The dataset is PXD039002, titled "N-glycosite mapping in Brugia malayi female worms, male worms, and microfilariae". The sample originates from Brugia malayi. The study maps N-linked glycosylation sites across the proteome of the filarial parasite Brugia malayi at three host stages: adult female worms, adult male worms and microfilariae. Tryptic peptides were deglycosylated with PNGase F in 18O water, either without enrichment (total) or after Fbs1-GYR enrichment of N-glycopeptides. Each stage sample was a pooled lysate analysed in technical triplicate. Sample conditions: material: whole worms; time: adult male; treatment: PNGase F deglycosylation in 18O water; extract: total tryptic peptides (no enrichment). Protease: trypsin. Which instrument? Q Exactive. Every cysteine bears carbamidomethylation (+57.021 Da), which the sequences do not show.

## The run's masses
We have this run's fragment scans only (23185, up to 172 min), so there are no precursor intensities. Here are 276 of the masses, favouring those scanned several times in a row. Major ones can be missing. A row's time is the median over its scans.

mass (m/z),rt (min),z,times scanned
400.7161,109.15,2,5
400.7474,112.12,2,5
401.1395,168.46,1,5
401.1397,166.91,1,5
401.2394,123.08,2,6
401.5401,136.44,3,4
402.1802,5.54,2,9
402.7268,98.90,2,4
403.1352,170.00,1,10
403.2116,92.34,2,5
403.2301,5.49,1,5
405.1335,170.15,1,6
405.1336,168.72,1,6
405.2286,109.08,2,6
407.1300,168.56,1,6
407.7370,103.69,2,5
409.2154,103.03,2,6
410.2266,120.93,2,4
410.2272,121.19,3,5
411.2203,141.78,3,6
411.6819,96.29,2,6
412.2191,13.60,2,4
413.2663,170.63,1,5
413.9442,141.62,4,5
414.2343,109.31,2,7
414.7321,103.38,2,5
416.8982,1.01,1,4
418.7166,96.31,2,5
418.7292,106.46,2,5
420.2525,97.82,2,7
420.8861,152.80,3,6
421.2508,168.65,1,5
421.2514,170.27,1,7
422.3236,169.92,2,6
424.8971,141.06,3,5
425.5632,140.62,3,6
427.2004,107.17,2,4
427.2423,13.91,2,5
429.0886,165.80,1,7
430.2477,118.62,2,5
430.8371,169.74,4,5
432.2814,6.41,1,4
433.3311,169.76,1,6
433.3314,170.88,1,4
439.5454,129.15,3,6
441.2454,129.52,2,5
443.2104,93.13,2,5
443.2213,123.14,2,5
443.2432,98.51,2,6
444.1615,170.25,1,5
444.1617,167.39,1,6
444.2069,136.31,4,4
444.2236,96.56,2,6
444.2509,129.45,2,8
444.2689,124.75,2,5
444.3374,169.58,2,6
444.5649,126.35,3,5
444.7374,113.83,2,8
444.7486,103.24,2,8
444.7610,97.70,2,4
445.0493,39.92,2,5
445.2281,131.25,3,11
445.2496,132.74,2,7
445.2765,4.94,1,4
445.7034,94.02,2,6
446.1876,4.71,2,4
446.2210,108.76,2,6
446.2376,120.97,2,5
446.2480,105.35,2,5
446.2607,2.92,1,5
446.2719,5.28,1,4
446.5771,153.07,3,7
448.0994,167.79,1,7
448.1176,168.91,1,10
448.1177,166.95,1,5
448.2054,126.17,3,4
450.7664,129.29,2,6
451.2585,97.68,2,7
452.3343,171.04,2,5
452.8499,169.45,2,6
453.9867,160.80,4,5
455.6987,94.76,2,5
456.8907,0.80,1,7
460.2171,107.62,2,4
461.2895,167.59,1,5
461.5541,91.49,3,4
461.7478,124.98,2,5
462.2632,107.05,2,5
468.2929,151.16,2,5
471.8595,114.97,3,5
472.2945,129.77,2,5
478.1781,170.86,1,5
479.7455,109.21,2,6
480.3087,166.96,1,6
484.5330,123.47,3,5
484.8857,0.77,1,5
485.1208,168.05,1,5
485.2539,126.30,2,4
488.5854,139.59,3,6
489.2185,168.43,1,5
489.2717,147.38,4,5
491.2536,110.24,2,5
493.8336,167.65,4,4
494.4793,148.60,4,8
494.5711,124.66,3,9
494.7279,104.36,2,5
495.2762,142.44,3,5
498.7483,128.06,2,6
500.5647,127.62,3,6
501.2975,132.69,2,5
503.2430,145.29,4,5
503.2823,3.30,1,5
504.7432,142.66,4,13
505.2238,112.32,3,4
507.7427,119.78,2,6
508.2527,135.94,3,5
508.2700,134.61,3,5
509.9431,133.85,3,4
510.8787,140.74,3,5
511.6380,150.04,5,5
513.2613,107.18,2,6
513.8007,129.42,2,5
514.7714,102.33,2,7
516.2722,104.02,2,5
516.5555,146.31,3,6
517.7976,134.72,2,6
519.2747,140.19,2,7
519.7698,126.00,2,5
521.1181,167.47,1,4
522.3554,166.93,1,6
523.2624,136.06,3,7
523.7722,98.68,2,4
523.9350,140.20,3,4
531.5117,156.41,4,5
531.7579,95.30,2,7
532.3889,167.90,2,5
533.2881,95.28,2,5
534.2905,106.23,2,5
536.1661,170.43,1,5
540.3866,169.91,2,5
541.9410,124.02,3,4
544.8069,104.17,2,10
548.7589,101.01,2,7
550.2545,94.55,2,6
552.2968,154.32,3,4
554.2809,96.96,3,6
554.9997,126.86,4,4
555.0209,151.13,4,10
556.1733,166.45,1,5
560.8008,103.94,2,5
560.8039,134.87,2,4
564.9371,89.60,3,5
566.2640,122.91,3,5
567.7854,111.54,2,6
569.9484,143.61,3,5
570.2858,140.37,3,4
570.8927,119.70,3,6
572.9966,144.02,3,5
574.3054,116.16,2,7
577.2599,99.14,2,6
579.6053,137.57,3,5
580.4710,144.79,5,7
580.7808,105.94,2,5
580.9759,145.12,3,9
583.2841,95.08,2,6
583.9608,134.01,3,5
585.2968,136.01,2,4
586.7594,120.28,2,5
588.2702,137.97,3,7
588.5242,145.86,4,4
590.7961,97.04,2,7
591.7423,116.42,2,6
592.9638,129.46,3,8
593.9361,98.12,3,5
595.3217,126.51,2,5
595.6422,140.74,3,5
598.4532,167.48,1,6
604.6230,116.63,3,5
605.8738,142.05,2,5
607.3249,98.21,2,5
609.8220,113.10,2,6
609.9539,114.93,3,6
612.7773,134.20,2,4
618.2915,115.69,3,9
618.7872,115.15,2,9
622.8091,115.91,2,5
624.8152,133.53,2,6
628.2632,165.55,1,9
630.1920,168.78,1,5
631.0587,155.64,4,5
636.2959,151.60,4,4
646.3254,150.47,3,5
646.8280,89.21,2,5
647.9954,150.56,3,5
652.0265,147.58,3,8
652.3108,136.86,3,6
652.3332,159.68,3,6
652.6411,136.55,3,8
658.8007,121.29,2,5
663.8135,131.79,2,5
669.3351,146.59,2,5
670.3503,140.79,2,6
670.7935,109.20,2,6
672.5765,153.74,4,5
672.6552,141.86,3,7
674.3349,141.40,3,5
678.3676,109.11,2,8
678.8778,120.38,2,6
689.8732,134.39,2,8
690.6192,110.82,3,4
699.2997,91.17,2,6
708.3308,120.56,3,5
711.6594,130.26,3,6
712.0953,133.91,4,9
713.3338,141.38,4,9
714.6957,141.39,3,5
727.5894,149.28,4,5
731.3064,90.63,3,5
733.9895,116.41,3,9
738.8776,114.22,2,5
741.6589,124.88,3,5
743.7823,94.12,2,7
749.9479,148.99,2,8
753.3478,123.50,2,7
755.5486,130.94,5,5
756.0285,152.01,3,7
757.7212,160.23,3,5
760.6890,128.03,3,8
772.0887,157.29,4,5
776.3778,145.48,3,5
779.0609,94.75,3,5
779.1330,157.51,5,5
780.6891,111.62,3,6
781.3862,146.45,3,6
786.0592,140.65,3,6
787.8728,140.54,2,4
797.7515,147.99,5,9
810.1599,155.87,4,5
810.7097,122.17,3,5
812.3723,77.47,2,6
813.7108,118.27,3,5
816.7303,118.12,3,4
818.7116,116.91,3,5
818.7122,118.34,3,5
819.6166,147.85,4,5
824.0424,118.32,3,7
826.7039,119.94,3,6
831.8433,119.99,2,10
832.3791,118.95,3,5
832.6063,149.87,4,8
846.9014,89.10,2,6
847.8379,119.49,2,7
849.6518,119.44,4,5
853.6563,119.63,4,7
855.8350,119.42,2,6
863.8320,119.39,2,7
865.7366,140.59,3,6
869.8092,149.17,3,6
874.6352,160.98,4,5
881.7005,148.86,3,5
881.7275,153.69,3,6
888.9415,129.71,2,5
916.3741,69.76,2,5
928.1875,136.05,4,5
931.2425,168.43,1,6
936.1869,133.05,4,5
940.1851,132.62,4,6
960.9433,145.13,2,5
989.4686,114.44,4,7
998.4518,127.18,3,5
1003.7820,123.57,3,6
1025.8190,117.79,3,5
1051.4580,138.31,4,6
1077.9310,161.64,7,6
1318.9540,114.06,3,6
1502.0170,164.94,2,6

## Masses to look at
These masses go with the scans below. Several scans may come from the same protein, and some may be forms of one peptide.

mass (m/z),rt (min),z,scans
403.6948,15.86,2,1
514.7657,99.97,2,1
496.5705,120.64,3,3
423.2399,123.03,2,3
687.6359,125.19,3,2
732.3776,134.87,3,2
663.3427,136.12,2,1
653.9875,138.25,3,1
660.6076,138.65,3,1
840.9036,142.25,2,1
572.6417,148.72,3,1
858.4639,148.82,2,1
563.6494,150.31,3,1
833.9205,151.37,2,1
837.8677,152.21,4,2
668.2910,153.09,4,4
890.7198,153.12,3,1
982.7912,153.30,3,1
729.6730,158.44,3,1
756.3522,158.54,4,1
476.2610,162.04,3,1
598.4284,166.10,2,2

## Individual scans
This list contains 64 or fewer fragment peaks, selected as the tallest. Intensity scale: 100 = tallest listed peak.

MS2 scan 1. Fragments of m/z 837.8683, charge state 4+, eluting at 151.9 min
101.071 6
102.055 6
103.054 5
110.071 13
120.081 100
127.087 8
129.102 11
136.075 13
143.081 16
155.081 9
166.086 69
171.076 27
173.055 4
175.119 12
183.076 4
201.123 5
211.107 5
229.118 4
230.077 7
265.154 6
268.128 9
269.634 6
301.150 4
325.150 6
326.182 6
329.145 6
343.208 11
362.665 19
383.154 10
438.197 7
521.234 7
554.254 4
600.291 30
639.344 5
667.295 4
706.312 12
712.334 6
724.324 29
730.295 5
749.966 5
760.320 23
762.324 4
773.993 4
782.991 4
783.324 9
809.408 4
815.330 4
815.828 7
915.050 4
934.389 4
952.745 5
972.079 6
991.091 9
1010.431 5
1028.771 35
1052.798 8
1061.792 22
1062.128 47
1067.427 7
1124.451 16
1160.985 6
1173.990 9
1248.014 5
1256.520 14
Shortlist: unknown

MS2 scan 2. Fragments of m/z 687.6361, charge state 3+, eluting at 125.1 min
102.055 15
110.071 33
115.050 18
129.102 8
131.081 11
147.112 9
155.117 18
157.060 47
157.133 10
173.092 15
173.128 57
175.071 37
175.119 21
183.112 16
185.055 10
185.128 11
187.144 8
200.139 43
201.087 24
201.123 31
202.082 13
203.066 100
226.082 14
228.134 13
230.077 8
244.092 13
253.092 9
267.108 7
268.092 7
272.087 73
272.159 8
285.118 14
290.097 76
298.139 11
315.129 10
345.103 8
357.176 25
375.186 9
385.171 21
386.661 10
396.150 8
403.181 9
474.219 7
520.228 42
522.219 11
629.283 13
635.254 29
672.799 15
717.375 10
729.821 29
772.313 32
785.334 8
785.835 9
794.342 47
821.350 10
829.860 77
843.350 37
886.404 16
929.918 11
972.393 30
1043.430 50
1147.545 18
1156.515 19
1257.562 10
Shortlist:
  SDSLAENSTLAEAHDNCAR, 99%
From: Ubiquitin carboxyl-terminal hydrolase (Bm13846, A0A0H5S0S1)
Annotation:
203.066  b2
829.860  y15++
290.097  b3
272.087  b3-H2O
173.128  int. SL-CO
1043.430  y9
794.342  y14++
520.228  y4
843.350  y7
175.071  a2
110.071  immonium H
772.313  y6
201.123  int. SL
972.393  y8
635.254  y5
729.821  y13++
201.087  int. AE
175.119  y1
385.171  b4-H2O
1156.515  y10
886.404  y16++
183.112  int. SL-H2O
672.799  y12++
102.055  immonium E
173.092  int. AE-CO
226.082  int. EN-H2O
244.092  int. EN
202.082  int. NS
629.283  y11++
522.219  y9++
929.918  y17++
185.128  int. LA
185.055  b2-H2O
1257.562  y11
157.133  int. LA-CO
821.350  y15-NH3++
315.129  int. AEN
386.661  y6++
403.181  b4
785.835  y14-NH3++
253.092  int. HD
375.186  a4
272.159  int. SLA
785.334  y14-H2O++
230.077  int. DN
474.219  b5

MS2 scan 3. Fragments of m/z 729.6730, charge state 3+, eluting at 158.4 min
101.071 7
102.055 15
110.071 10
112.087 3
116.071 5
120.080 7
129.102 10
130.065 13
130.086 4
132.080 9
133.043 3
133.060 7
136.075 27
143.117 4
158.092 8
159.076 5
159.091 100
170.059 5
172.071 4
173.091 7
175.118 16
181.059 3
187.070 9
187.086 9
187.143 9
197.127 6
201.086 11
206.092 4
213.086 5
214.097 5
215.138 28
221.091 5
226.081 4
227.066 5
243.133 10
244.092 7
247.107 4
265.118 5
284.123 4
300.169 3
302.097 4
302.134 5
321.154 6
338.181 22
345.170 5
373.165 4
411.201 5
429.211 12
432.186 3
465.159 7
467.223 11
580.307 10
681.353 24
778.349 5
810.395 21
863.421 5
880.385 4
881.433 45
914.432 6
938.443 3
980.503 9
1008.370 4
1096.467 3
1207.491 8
Shortlist:
  ELWWYGEDQVAETLEYR, 99%
From: BMA-WAH-1 (bma-wah-1, A0A0K0JQ16)
Annotation:
159.091  immonium W
881.433  y7
215.138  a2
136.075  immonium Y
681.353  y5
338.181  y2
810.395  y6
175.118  y1
102.055  a1
429.211  b3
201.086  int. AE
467.223  y3
580.307  y4
243.133  b2
980.503  y8
187.070  int. GE
1207.491  b9
158.092  y1-NH3
173.091  int. AE-CO
244.092  int. DQ
101.071  immonium Q
465.159  int. YGED
321.154  y2-NH3
778.349  b5
159.076  int. GE-CO
302.134  int. AET
411.201  b3-H2O
221.091  int. YG
863.421  y7-H2O
345.170  int. WW-CO
373.165  int. WW
284.123  int. AET-H2O
302.097  int. GED
112.087  immonium R-NH3
300.169  int. LW

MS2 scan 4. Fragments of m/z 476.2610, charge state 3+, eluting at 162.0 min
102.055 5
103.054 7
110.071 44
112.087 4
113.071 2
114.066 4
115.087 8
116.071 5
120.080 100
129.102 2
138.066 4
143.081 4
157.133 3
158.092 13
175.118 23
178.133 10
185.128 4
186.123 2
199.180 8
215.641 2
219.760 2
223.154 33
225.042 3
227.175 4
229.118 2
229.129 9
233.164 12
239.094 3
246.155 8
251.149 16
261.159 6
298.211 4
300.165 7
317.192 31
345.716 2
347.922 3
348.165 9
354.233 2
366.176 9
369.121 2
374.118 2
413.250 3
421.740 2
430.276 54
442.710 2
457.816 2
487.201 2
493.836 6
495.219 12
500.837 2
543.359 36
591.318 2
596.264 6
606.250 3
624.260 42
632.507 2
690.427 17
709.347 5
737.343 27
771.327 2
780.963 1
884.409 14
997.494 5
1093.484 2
Shortlist:
  HIDEEIFLIAAR, 99%
From: Malic enzyme (Bma-men-1.1, A0A4E9FFV8)
Annotation:
120.080  immonium F
430.276  y4
110.071  immonium H
624.260  b5
543.359  y5
223.154  a2
317.192  y3
737.343  b6
175.118  y1
690.427  y6
251.149  b2
884.409  b7
158.092  y1-NH3
495.219  b4
233.164  int. IF-CO
229.129  y2-NH3
348.165  b3-H2O
366.176  b3
246.155  y2
199.180  int. LI-CO
115.087  int. AA-CO
300.165  y3-NH3
596.264  a5
261.159  int. IF
997.494  b8
102.055  immonium E
709.347  a6
227.175  int. LI
143.081  int. AA
112.087  immonium R-NH3
298.211  int. LIA
185.128  int. IA
413.250  y4-NH3
157.133  int. IA-CO
606.250  b5-H2O
374.118  int. DEE
345.716  y6++
215.641  y4++
442.710  b7++
229.118  int. ID
487.201  int. IDEE

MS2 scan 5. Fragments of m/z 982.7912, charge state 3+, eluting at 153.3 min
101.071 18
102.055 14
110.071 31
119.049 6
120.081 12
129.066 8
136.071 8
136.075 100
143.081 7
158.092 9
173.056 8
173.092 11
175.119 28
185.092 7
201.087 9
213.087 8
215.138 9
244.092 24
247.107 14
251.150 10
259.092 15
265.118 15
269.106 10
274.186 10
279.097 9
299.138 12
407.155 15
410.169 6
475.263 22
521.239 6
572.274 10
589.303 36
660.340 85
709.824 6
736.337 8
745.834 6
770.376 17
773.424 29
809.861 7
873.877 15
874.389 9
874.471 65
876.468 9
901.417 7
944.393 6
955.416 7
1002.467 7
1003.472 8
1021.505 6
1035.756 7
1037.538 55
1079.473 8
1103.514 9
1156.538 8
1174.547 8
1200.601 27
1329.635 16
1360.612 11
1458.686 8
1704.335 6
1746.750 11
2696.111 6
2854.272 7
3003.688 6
Shortlist:
  YDQILHMTTAADGAEEYYTLANSNVR, 99%
From: BMA-UNC-132 (Bma-unc-132, A0A1I9GCW8)
Annotation:
136.075  immonium Y
660.340  y6
874.471  y8
1037.538  y9
589.303  y5
110.071  immonium H
773.424  y7
175.119  y1
1200.601  y10
244.092  int. DQ
475.263  y4
101.071  immonium Q
770.376  b6
1329.635  y11
407.155  b3
259.092  int. EE
873.877  b16++
265.118  int. YT
102.055  immonium E
247.107  int. YT-H2O
173.092  int. TA
1360.612  b12
1746.750  b16
269.106  int. HM
251.150  int. LH
274.186  y2
572.274  y5-NH3
158.092  y1-NH3
279.097  b2
201.087  int. AE
1103.514  b9
215.138  int. TL
736.337  b14-NH3++
173.056  int. DG
1458.686  y12
1174.547  b10
1003.472  b8 isotope
1156.538  b10-H2O
129.066  int. GA
1002.467  b8
143.081  int. AA
955.416  b17++
901.417  b7

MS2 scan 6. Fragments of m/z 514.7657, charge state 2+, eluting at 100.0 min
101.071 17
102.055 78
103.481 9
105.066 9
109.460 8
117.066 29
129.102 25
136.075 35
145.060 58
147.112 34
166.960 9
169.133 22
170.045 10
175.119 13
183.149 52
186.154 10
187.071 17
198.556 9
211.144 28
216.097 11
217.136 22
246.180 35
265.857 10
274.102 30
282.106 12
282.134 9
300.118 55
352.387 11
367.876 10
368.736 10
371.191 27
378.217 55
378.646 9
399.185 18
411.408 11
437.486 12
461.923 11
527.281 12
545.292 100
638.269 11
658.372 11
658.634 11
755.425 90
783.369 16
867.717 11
Shortlist:
  SGEPLPSDVK, 99%
From: Microtubule-associated protein RP/EB family member 1 (Bm6926, A0A4E9FPH6)
Annotation:
545.292  y5
755.425  y7
102.055  immonium E
145.060  b2
300.118  int. PSD
378.217  y7++
183.149  int. PL-CO
246.180  y2
147.112  y1
274.102  b3
117.066  a2
211.144  int. PL
129.102  y1-H2O
399.185  int. PSDV
187.071  int. GE
527.281  y5-H2O
282.106  int. PSD-H2O
658.372  y6

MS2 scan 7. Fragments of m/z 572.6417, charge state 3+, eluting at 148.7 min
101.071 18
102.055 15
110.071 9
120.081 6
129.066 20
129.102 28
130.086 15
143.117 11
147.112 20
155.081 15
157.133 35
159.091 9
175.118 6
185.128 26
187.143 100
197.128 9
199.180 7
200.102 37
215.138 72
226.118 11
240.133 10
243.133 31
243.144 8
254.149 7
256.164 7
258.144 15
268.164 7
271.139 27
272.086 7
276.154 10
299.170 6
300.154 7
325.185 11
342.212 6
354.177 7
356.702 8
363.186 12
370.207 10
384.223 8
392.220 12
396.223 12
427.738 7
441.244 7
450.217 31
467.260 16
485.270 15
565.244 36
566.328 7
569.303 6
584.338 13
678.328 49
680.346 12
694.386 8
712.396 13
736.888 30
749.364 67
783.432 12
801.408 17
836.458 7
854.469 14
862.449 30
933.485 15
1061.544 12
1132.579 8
Shortlist:
  TLAGAAVAGAALAIDSSEK, 99%
From: BMA-WAH-1 (bma-wah-1, A0A0K0JQ16)
Annotation:
187.143  a2
215.138  b2
749.364  y7
678.328  y6
200.102  int. AGA
565.244  y5
157.133  int. LA-CO
450.217  y4
862.449  y8
129.102  y1-H2O
271.139  int. AGAA
185.128  int. LA
147.112  y1
129.066  int. AG
101.071  int. AG-CO
467.260  b6-H2O
258.144  y2-H2O
130.086  y1-NH3
102.055  immonium E
485.270  b6
933.485  y9
854.469  b11
712.396  b9
584.338  b7
396.223  b5-H2O
363.186  y3
783.432  b10
1061.544  y11
325.185  b4-H2O
276.154  y2
197.128  b2-H2O
1132.579  y12
694.386  b9-H2O
836.458  b11-H2O
268.164  b3-H2O
256.164  int. AAL
566.328  b7-H2O
300.154  int. AID
299.170  int. GAAV

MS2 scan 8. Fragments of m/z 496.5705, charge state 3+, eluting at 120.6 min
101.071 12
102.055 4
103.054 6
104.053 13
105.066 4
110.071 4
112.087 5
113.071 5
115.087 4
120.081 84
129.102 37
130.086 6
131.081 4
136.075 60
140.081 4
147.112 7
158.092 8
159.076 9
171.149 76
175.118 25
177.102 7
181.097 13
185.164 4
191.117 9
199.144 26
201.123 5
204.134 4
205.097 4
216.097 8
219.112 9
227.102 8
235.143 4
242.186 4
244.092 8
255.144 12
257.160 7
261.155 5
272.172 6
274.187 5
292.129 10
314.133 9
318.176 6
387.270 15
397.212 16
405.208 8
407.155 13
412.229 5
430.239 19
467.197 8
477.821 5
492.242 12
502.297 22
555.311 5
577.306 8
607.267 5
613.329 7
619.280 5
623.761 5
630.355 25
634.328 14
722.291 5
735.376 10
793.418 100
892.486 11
Shortlist:
  KLPESPNDDSSGGGK, 90%
From: BMA-WAH-1 (bma-wah-1, A0A0K0JQ16)
Annotation:
129.102  y1-H2O
492.242  y6
405.208  y5
467.197  y10++
147.112  y1
130.086  y1-NH3
318.176  y4
722.291  y8
623.761  y13++
607.267  y7
261.155  y3
555.311  b5
131.081  y3++
204.134  y2
102.055  immonium E
242.186  b2
Probable second peptide in the scan: FASQQGMTGFGTPR/3 at m/z 495.57, with y1 175.118, b2 219.112, y2 272.172, y4 430.239, y5 577.306, b6 619.280, y6 634.328, y7 735.376

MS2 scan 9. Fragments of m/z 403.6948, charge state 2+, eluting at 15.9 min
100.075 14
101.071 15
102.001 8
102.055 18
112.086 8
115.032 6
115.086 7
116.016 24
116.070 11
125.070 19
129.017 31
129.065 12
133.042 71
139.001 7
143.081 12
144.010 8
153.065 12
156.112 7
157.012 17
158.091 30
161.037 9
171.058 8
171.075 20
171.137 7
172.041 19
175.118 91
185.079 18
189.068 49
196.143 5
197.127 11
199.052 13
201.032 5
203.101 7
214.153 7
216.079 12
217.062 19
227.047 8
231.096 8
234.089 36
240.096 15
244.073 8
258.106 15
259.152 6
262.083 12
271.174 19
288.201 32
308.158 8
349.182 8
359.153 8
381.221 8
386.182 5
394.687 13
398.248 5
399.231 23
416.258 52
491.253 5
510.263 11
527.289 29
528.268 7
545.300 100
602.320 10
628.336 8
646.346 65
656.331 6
Shortlist:
  TAGECIR, 60%
Annotation:
175.118  y1
133.042  immonium C(cam)
288.201  y2
158.091  y1-NH3
271.174  y2-NH3
102.055  immonium E
394.687  prec-H2O++
359.153  b4
112.086  immonium R-NH3

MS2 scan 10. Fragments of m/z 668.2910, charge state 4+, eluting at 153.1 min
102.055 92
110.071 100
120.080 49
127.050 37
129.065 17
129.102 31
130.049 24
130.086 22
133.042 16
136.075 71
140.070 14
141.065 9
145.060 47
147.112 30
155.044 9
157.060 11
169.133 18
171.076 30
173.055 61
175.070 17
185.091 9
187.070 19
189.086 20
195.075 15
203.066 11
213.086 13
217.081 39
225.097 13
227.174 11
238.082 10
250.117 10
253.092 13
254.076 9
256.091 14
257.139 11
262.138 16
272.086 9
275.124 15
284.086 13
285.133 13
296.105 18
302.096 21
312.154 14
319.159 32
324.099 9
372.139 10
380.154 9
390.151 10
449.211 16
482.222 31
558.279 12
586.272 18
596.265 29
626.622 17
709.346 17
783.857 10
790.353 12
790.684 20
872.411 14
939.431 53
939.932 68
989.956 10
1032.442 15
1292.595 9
Shortlist:
  DGETDSSTPVDHHFICYLNYGDK, 99%
From: Ubiquitin carboxyl-terminal hydrolase (Bm13846, A0A0H5S0S1)
Annotation:
110.071  immonium H
102.055  immonium E
136.075  immonium Y
939.932  y15++ isotope
173.055  b2
939.431  y15++
120.080  immonium F
145.060  a2
217.081  int. TD
319.159  y3
482.222  y4
129.102  y1-H2O
171.076  int. ST-H2O
147.112  y1
596.265  y5
130.086  y1-NH3
302.096  b3
790.684  y20+++ isotope
189.086  int. ST
187.070  int. GE
296.105  int. CY-CO
586.272  int. PVDHH
626.622  y15+++
175.070  int. SS
709.346  y6
133.042  immonium C(cam)
262.138  y2
449.211  int. PVDH
1032.442  y8
275.124  int. HH
872.411  y7
312.154  int. PVD
285.133  int. HF
253.092  int. DH
225.097  int. DH-CO
284.086  b3-H2O
790.353  y20+++
257.139  int. HF-CO
203.066  int. DS
157.060  int. SS-H2O
989.956  y16++
390.151  int. DHH
783.857  y12++
324.099  int. CY
1292.595  y10
155.044  b2-H2O

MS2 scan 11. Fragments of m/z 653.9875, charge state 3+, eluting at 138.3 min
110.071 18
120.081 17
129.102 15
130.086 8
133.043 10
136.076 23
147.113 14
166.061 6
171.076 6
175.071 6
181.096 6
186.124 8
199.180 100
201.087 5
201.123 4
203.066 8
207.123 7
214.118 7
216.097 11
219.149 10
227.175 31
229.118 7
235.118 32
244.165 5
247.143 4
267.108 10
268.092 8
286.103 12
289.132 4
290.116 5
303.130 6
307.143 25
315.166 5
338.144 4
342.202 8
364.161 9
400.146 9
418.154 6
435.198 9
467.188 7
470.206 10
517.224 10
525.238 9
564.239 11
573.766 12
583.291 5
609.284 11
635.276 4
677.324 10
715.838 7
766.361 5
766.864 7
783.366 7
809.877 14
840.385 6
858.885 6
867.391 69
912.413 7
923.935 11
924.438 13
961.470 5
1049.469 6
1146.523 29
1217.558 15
Shortlist:
  LLDSTNVAPHEAELYCK, 99%
From: BMA-MLP-1, isoform c (Bma-mlp-1, A0A1I9FZX5)
Annotation:
199.180  a2
867.391  y15++
235.118  int. PH
227.175  b2
1146.523  y9
307.143  y2
136.076  immonium Y
110.071  immonium H
1217.558  y10
129.102  y1-H2O
147.113  y1
809.877  y14++
924.438  y16++ isotope
573.766  y9++
216.097  int. TN
609.284  y10++
923.935  y16++
564.239  int. PHEAE
133.043  immonium C(cam)
267.108  int. HE
470.206  y3
677.324  int. PHEAEL
525.238  y8++
364.161  int. PHE
435.198  int. APHE
203.066  int. DS
130.086  y1-NH3
342.202  b3
186.124  int. NV-CO
214.118  int. NV
207.123  int. PH-CO
715.838  y12++
229.118  int. LD
766.864  y13++ isotope
467.188  int. HEAE
783.366  y6
912.413  y7
175.071  int. DS-CO
418.154  int. DSTN
1049.469  y8
858.885  y15-NH3++
303.130  int. STN
583.291  y4
766.361  y13++
201.087  int. EA
290.116  y2-NH3
315.166  int. TNV
201.123  int. LD-CO
289.132  y2-H2O
338.144  int. HEA

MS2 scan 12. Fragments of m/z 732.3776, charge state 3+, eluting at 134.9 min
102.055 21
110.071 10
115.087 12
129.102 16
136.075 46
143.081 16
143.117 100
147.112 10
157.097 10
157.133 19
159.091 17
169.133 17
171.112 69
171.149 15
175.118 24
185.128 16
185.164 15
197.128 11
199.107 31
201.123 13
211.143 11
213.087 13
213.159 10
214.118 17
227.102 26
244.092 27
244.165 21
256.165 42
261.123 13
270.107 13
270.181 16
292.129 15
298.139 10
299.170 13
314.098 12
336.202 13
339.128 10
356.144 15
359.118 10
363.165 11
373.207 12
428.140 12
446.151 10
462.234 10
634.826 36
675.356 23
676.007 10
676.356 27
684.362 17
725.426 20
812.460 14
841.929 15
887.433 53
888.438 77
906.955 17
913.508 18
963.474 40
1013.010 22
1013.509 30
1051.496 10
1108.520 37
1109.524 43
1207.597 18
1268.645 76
Shortlist:
  AVVNEDSIVPEETSPVRPEK, 99%
From: BMA-WAH-1 (bma-wah-1, A0A0K0JQ16)
Annotation:
143.117  a2
1268.645  y11
171.112  b2
963.474  y17++
634.826  y11++
1013.509  y18++ isotope
675.356  y12-H2O++
1013.010  y18++
102.055  immonium E
725.426  y6
913.508  y8
684.362  y12++
270.181  b3
129.102  y1-H2O
356.144  int. PEE
841.929  y15++
812.460  y7
373.207  y3
446.151  int. NEDS
359.118  int. NED
147.112  y1

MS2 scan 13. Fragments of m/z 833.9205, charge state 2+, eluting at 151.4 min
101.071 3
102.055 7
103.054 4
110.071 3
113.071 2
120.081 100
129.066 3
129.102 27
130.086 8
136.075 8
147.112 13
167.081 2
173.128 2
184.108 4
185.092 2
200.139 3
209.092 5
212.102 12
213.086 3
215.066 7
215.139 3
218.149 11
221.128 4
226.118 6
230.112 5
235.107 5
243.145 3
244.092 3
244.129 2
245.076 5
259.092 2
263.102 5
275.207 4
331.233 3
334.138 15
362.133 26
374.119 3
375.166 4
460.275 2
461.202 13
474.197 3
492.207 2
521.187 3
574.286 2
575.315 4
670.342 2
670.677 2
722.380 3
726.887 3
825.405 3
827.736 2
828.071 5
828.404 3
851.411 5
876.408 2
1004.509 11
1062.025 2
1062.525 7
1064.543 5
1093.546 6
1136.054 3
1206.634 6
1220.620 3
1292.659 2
Shortlist:
  (+42.01)-GDFVINKFDEELAK, 99%
From: Probable prefoldin subunit 6 (bma-pfd-6, A0A0H5SK16)
Annotation:
120.081  immonium F
129.102  y1-H2O
362.133  b3
334.138  a3
461.202  b4
147.112  y1
218.149  y2
130.086  y1-NH3
215.066  b2
102.055  immonium E
1206.634  y10
1093.546  y9
851.411  y7
235.107  int. DF-CO
245.076  int. DE
263.102  int. DF
726.887  y12++
200.139  y2-H2O
825.405  prec-NH3++
374.119  int. DEE
331.233  y3
243.145  int. NK
521.187  int. FDEE
460.275  y4
259.092  int. EE
574.286  b5

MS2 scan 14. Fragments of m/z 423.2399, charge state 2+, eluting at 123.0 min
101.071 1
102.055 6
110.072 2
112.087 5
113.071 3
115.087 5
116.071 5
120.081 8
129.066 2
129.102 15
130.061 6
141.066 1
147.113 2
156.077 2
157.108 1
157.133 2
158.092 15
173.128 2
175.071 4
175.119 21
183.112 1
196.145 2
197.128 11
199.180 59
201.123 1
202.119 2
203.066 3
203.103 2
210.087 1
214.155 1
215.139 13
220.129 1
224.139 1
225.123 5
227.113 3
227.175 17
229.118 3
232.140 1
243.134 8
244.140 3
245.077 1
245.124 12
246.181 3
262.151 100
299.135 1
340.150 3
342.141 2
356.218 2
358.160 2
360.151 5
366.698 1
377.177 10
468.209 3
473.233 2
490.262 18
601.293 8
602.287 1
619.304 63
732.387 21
Shortlist:
  LLELDSR, 99%
From: Ubiquitin carboxyl-terminal hydrolase (Bm13846, A0A0H5S0S1)
Annotation:
262.151  y2
619.304  y5
199.180  a2
732.387  y6
175.119  y1
490.262  y4
227.175  b2
158.092  y1-NH3
215.139  int. LE-CO
245.124  y2-NH3
377.177  y3
601.293  y5-H2O
243.134  int. LE
102.055  immonium E
225.123  int. LE-H2O
112.087  immonium R-NH3
360.151  y3-NH3
175.071  int. DS-CO
244.140  y2-H2O
203.066  int. DS
340.150  int. ELD-H2O
229.118  int. LD
356.218  b3
473.233  y4-NH3
358.160  int. ELD
157.108  y1-H2O
201.123  int. LD-CO
366.698  y6++

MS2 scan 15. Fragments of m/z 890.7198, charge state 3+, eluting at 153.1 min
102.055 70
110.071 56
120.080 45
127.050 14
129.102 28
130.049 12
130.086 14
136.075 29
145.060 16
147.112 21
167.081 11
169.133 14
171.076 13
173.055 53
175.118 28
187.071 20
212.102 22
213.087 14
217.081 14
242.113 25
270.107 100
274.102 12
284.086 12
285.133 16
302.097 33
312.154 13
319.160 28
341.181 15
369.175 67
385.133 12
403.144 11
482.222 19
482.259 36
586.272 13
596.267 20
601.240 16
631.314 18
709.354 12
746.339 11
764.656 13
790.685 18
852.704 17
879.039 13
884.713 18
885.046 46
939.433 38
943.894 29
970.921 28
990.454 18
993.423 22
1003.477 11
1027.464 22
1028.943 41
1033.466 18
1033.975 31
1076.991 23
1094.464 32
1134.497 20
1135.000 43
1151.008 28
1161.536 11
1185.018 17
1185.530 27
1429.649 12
Same neutral mass as scan 10, at another charge and at about the same time. Recurring here: that scan's b2, b3, y1, y3, y4, y5, y6 and y15++.
Shortlist:
  DGETDSSTPVDHHFICYLNYGDK, 99%
From: Ubiquitin carboxyl-terminal hydrolase (Bm13846, A0A0H5S0S1)
Annotation:
102.055  immonium E
110.071  immonium H
173.055  b2
885.046  prec-NH3+++
120.080  immonium F
1135.000  y19++ isotope
1028.943  b18-H2O++
939.433  y15++
302.097  b3
1033.975  y17++ isotope
136.075  immonium Y
129.102  y1-H2O
319.160  y3
1185.530  y20++ isotope
1076.991  y18++
147.112  y1
1134.497  y19++
596.267  y5
482.222  y4
1033.466  y17++
884.713  prec-H2O+++
1185.018  y20++
145.060  a2
130.086  y1-NH3
312.154  int. PVD
586.272  int. PVDHH
709.354  y6
1429.649  y11
274.102  a3
385.133  b4-H2O
284.086  b3-H2O
403.144  b4

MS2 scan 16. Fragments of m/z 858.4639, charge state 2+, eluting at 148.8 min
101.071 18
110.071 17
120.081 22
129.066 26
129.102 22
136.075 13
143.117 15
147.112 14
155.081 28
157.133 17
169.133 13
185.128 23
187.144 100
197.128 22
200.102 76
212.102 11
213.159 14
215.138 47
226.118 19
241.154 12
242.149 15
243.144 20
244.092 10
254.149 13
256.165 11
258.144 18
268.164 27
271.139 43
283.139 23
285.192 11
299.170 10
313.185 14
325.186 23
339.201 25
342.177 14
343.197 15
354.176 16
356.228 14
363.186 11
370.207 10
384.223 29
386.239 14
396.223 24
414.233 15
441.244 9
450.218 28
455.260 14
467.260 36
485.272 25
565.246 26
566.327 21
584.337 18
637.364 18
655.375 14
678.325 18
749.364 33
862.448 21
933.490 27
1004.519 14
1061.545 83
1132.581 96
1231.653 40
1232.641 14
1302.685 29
Same neutral mass as scan 7, in a different charge state and at about the same time. Shared peaks include that scan's y4, y5, y6, y7, y8, y9, y11 and y12.
Shortlist:
  TLAGAAVAGAALAIDSSEK, 99%
From: BMA-WAH-1 (bma-wah-1, A0A0K0JQ16)
Annotation:
187.144  a2
1132.581  y12
1061.545  y11
200.102  int. AGA
215.138  b2
271.139  int. AGAA
1231.653  y13
467.260  b6-H2O
749.364  y7
1302.685  y14
450.218  y4
268.164  b3-H2O
933.490  y9
565.246  y5
129.066  int. AG
485.272  b6
396.223  b5-H2O
185.128  int. LA
325.186  b4-H2O
129.102  y1-H2O
197.128  b2-H2O
862.448  y8
566.327  b7-H2O
637.364  b8-H2O
584.337  b7
678.325  y6
258.144  y2-H2O
101.071  int. AG-CO
157.133  int. LA-CO
414.233  b5
343.197  b4
242.149  int. LAG
1004.519  y10
386.239  a5
147.112  y1
313.185  int. LAGA
655.375  b8
363.186  y3
256.165  int. AAL
299.170  int. GAAV

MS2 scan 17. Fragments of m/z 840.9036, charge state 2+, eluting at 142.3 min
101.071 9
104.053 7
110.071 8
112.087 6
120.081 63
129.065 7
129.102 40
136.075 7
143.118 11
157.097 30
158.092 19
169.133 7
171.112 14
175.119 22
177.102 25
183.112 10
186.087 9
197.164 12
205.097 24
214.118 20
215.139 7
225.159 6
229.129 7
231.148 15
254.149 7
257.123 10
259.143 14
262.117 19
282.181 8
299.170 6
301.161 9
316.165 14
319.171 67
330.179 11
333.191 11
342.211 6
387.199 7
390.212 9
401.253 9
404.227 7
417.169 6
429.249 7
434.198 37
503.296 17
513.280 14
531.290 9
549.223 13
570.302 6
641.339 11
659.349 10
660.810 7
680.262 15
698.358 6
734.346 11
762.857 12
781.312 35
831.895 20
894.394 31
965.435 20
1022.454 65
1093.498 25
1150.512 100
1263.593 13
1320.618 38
Shortlist:
  GVGFGLGAGALTMDDGSR, 99%
From: BMA-MLP-1, isoform c (Bma-mlp-1, A0A1I9FZX5)
Annotation:
1150.512  y12
319.171  y3
1022.454  y10
120.081  immonium F
129.102  a2
1320.618  y14
434.198  y4
781.312  y7
894.394  y8
157.097  b2
177.102  int. GF-CO
1093.498  y11
205.097  int. GF
175.119  y1
214.118  b3
831.895  prec-H2O++
965.435  y9
262.117  int. GFG
158.092  y1-NH3
503.296  a6
680.262  y6
513.280  b6-H2O
171.112  int. GL
1263.593  y13
549.223  y5
762.857  y16++
641.339  b8-H2O
734.346  y15++
143.118  int. GL-CO
659.349  b8
257.123  int. GAGA
301.161  y3-H2O
101.071  int. GA-CO
531.290  b6
186.087  int. GAG
215.139  int. LT
104.053  immonium M
129.065  int. GA
660.810  y14++
570.302  b7-H2O
417.169  y4-NH3
112.087  immonium R-NH3
698.358  b9-H2O
299.170  int. GLGA

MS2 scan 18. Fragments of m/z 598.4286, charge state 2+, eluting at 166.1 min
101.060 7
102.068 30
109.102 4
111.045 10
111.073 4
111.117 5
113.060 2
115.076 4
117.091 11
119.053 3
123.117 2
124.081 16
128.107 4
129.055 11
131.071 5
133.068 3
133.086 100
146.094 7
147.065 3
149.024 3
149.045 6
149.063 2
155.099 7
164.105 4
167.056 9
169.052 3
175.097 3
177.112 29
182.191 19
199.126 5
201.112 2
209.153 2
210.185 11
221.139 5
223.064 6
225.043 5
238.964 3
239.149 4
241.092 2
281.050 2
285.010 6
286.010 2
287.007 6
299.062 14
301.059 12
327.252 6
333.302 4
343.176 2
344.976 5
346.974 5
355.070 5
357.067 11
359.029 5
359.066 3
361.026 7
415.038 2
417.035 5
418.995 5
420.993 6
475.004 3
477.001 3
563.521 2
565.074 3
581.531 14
Shortlist: no reliable match

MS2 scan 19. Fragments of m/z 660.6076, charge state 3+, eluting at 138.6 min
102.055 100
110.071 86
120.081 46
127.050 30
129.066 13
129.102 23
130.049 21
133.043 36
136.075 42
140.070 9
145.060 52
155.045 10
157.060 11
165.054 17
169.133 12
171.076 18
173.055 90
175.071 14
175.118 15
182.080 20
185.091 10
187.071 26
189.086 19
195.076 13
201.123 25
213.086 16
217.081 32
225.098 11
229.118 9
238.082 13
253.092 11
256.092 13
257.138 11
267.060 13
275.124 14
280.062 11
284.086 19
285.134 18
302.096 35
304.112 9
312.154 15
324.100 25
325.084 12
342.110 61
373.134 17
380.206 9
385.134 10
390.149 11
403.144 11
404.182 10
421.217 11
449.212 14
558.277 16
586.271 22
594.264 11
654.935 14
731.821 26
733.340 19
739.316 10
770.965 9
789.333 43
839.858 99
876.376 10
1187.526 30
Against scan 10, this peptide measures about 690.33 Da lighter. Recurring here: that scan's b2 and b3. Moved by the same mass, divided by the ion's charge: that scan's y7 to 182.080 (y1 here), y8 to 342.110 (y2 here), y15++ to 594.264 (y9++ here).
Shortlist:
  DGETDSSTPVDHHFICY, 99%
From: Ubiquitin carboxyl-terminal hydrolase (Bm13846, A0A0H5S0S1)
Annotation:
102.055  immonium E
839.858  y14++
173.055  b2
110.071  immonium H
342.110  y2
145.060  a2
120.081  immonium F
789.333  y13++
136.075  immonium Y
133.043  immonium C(cam)
302.096  b3
217.081  int. TD
1187.526  y9
187.071  int. GE
731.821  y12++
324.100  y2-H2O
586.271  int. PVDHH
182.080  y1
189.086  int. ST
284.086  b3-H2O
733.340  int. PVDHHF
285.134  int. HF
171.076  int. ST-H2O
312.154  int. PVD
654.935  prec-NH3+++
275.124  int. HH
449.212  int. PVDH
175.071  int. SS
403.144  b4
257.138  int. HF-CO
157.060  int. SS-H2O
253.092  int. DH
390.149  int. DHH
225.098  int. DH-CO
594.264  y9++
155.045  b2-H2O
739.316  y5
385.134  b4-H2O
876.376  y6
304.112  int. TDS

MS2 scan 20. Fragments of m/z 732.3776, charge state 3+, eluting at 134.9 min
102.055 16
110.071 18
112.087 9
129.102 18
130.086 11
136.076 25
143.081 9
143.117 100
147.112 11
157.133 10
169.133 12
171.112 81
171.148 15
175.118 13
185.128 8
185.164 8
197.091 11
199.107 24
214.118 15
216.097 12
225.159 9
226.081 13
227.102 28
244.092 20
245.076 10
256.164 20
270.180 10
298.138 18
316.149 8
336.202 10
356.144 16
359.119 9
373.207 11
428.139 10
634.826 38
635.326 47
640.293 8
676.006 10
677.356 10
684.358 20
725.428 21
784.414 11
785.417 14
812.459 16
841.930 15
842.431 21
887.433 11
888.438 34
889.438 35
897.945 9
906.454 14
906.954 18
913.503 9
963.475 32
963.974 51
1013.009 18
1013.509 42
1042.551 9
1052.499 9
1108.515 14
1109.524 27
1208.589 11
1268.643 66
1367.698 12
The same precursor as scan 12 and at about the same time. The peaks in common include that scan's y7, y8, y11, y11++, y12++, y15++, y17++ and y18++.
Shortlist:
  AVVNEDSIVPEETSPVRPEK, 99%
From: BMA-WAH-1 (bma-wah-1, A0A0K0JQ16)
Annotation:
143.117  a2
171.112  b2
1268.643  y11
963.974  y17++ isotope
635.326  y11++ isotope
1013.509  y18++ isotope
634.826  y11++
963.475  y17++
227.102  int. PE
199.107  int. PE-CO
842.431  y15++ isotope
725.428  y6
684.358  y12++
244.092  int. NE
129.102  y1-H2O
906.954  y16++ isotope
298.138  int. DSI-H2O
1013.009  y18++
356.144  int. PEE
812.459  y7
102.055  immonium E
214.118  int. VN
841.930  y15++
906.454  y16++
226.081  int. NE-H2O
216.097  int. NE-CO
130.086  y1-NH3
373.207  y3
147.112  y1
784.414  y14++
270.180  b3
245.076  int. ED
897.945  y16-NH3++
112.087  immonium R-NH3
913.503  y8
1042.551  y9
359.119  int. NED
316.149  int. DSI

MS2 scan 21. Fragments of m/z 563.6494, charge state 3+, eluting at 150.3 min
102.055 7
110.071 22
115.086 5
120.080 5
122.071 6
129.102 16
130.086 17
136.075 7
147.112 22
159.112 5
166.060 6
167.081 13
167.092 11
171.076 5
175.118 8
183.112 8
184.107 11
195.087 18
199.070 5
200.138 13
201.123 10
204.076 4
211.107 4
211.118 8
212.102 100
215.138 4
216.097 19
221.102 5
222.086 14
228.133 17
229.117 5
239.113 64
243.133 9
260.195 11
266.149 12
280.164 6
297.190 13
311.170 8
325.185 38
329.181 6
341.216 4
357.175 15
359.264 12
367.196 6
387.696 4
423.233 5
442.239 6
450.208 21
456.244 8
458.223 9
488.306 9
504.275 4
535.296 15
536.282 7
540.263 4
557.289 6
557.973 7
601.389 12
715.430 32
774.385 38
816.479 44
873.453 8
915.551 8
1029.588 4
Shortlist:
  THPNIPNVTNLEVIK, 99%
From: 40S ribosomal protein S10, putative (bma-rps-10, A0A0K0J8D0)
Annotation:
212.102  int. PN
239.113  b2
816.479  y7
774.385  b7
325.185  int. PNI
715.430  y6
147.112  y1
110.071  immonium H
450.208  b4
216.097  int. TN
228.133  int. NI
130.086  y1-NH3
129.102  y1-H2O
357.175  int. NLE
200.138  int. NI-CO
601.389  y5
359.264  y3
260.195  y2
184.107  int. PN-CO
201.123  int. VT
243.133  int. LE
488.306  y4
458.223  int. TNLE
873.453  b8
456.244  int. NLEV
311.170  int. PNV
915.551  y8
211.118  a2
183.112  int. VT-H2O
536.282  int. PNIPN
102.055  immonium E
557.973  prec-NH3+++
329.181  int. TNL
229.117  int. EV
221.102  b2-H2O
215.138  int. LE-CO
1029.588  y9
387.696  b7++
211.107  int. EV-H2O

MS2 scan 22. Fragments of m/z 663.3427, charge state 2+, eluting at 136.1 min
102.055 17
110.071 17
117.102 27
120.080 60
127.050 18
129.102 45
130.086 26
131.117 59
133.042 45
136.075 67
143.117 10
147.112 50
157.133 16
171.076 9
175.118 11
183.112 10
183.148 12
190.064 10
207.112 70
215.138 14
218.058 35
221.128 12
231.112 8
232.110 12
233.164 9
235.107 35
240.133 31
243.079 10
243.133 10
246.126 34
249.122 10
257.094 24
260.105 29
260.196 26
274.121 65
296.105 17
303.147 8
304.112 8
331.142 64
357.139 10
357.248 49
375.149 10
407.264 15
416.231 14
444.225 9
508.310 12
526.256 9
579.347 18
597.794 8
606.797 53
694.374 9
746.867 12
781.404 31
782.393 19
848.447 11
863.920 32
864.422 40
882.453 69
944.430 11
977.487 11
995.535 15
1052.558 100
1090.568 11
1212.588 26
Shortlist:
  ICGLTSDATFLK, 99%
From: Ubiquitin carboxyl-terminal hydrolase (Bm13846, A0A0H5S0S1)
Annotation:
1052.558  y10
882.453  y8
274.121  b2
331.142  b3
120.080  immonium F
606.797  y11++
147.112  y1
133.042  immonium C(cam)
129.102  y1-H2O
218.058  int. CG
246.126  a2
781.404  y7
1212.588  y11
130.086  y1-NH3
260.196  y2
579.347  y5
995.535  y9
407.264  y3
416.231  a4
215.138  int. LT
508.310  y4
221.128  int. TF-CO
249.122  int. TF
375.149  int. TSDA
190.064  int. CG-CO
694.374  y6
444.225  b4
231.112  int. TF-H2O
304.112  int. TSD
303.147  a3
597.794  y11-H2O++

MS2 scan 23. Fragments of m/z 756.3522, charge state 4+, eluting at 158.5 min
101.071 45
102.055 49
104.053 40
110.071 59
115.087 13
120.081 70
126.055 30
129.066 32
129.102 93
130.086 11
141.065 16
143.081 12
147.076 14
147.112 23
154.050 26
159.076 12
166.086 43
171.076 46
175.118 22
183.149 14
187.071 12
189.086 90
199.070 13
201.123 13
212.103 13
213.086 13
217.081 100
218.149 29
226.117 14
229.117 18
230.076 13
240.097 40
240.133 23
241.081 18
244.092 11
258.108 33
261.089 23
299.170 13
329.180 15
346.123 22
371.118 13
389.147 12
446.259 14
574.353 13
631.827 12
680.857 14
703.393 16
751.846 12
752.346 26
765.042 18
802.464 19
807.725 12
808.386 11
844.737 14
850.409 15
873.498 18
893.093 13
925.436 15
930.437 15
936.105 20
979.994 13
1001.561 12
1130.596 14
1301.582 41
Shortlist: no confident match

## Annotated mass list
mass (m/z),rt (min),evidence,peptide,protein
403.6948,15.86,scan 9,TAGECIR (uncertain),-
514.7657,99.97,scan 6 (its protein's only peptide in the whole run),SGEPLPSDVK,Microtubule-associated protein RP/EB family member 1 (A0A4E9FPH6) (rests on one peptide)
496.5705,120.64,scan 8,KLPESPNDDSSGGGK,bma-wah-1
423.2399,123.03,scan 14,LLELDSR,Ubiquitin carboxyl-terminal hydrolase (A0A0H5S0S1)
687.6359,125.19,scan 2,SDSLAENSTLAEAHDNCAR,Ubiquitin carboxyl-terminal hydrolase (A0A0H5S0S1)
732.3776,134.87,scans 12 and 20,AVVNEDSIVPEETSPVRPEK,bma-wah-1
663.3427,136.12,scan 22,ICGLTSDATFLK,Ubiquitin carboxyl-terminal hydrolase (A0A0H5S0S1)
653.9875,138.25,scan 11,LLDSTNVAPHEAELYCK,Bma-mlp-1
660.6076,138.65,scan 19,DGETDSSTPVDHHFICY,Ubiquitin carboxyl-terminal hydrolase (A0A0H5S0S1)
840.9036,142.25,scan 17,GVGFGLGAGALTMDDGSR,Bma-mlp-1
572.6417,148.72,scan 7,TLAGAAVAGAALAIDSSEK,bma-wah-1
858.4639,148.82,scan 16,TLAGAAVAGAALAIDSSEK,bma-wah-1
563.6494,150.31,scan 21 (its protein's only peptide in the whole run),THPNIPNVTNLEVIK,bma-rps-10 (rests on one peptide)
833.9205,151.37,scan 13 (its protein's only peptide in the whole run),(+42.01)-GDFVINKFDEELAK,bma-pfd-6 (rests on one peptide)
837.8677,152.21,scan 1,no label,-
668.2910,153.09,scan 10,DGETDSSTPVDHHFICYLNYGDK,Ubiquitin carboxyl-terminal hydrolase (A0A0H5S0S1)
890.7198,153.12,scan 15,DGETDSSTPVDHHFICYLNYGDK,Ubiquitin carboxyl-terminal hydrolase (A0A0H5S0S1)
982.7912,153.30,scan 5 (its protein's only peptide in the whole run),YDQILHMTTAADGAEEYYTLANSNVR,Bma-unc-132 (rests on one peptide)
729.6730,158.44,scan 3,ELWWYGEDQVAETLEYR,bma-wah-1
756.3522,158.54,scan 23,no label,-
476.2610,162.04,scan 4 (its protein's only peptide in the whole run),HIDEEIFLIAAR,Bma-men-1.1 (rests on one peptide)
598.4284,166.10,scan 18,no label,-

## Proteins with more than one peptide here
- Scans 2, 10, 14, 15, 19 and 22: 5 peptides of Ubiquitin carboxyl-terminal hydrolase (Bm13846, A0A0H5S0S1). These scans cover residues 135-183 and 189-200 of its 228 residues.
- Scans 3, 7, 8, 12, 16 and 20: 4 peptides of BMA-WAH-1 (bma-wah-1, A0A0K0JQ16). These scans cover residues 138-171, 202-221 and 280-296 of its 681 residues.
- Scans 11 and 17: 2 peptides of BMA-MLP-1, isoform c (Bma-mlp-1, A0A1I9FZX5). These scans cover residues 106-122 and 133-150 of its 154 residues.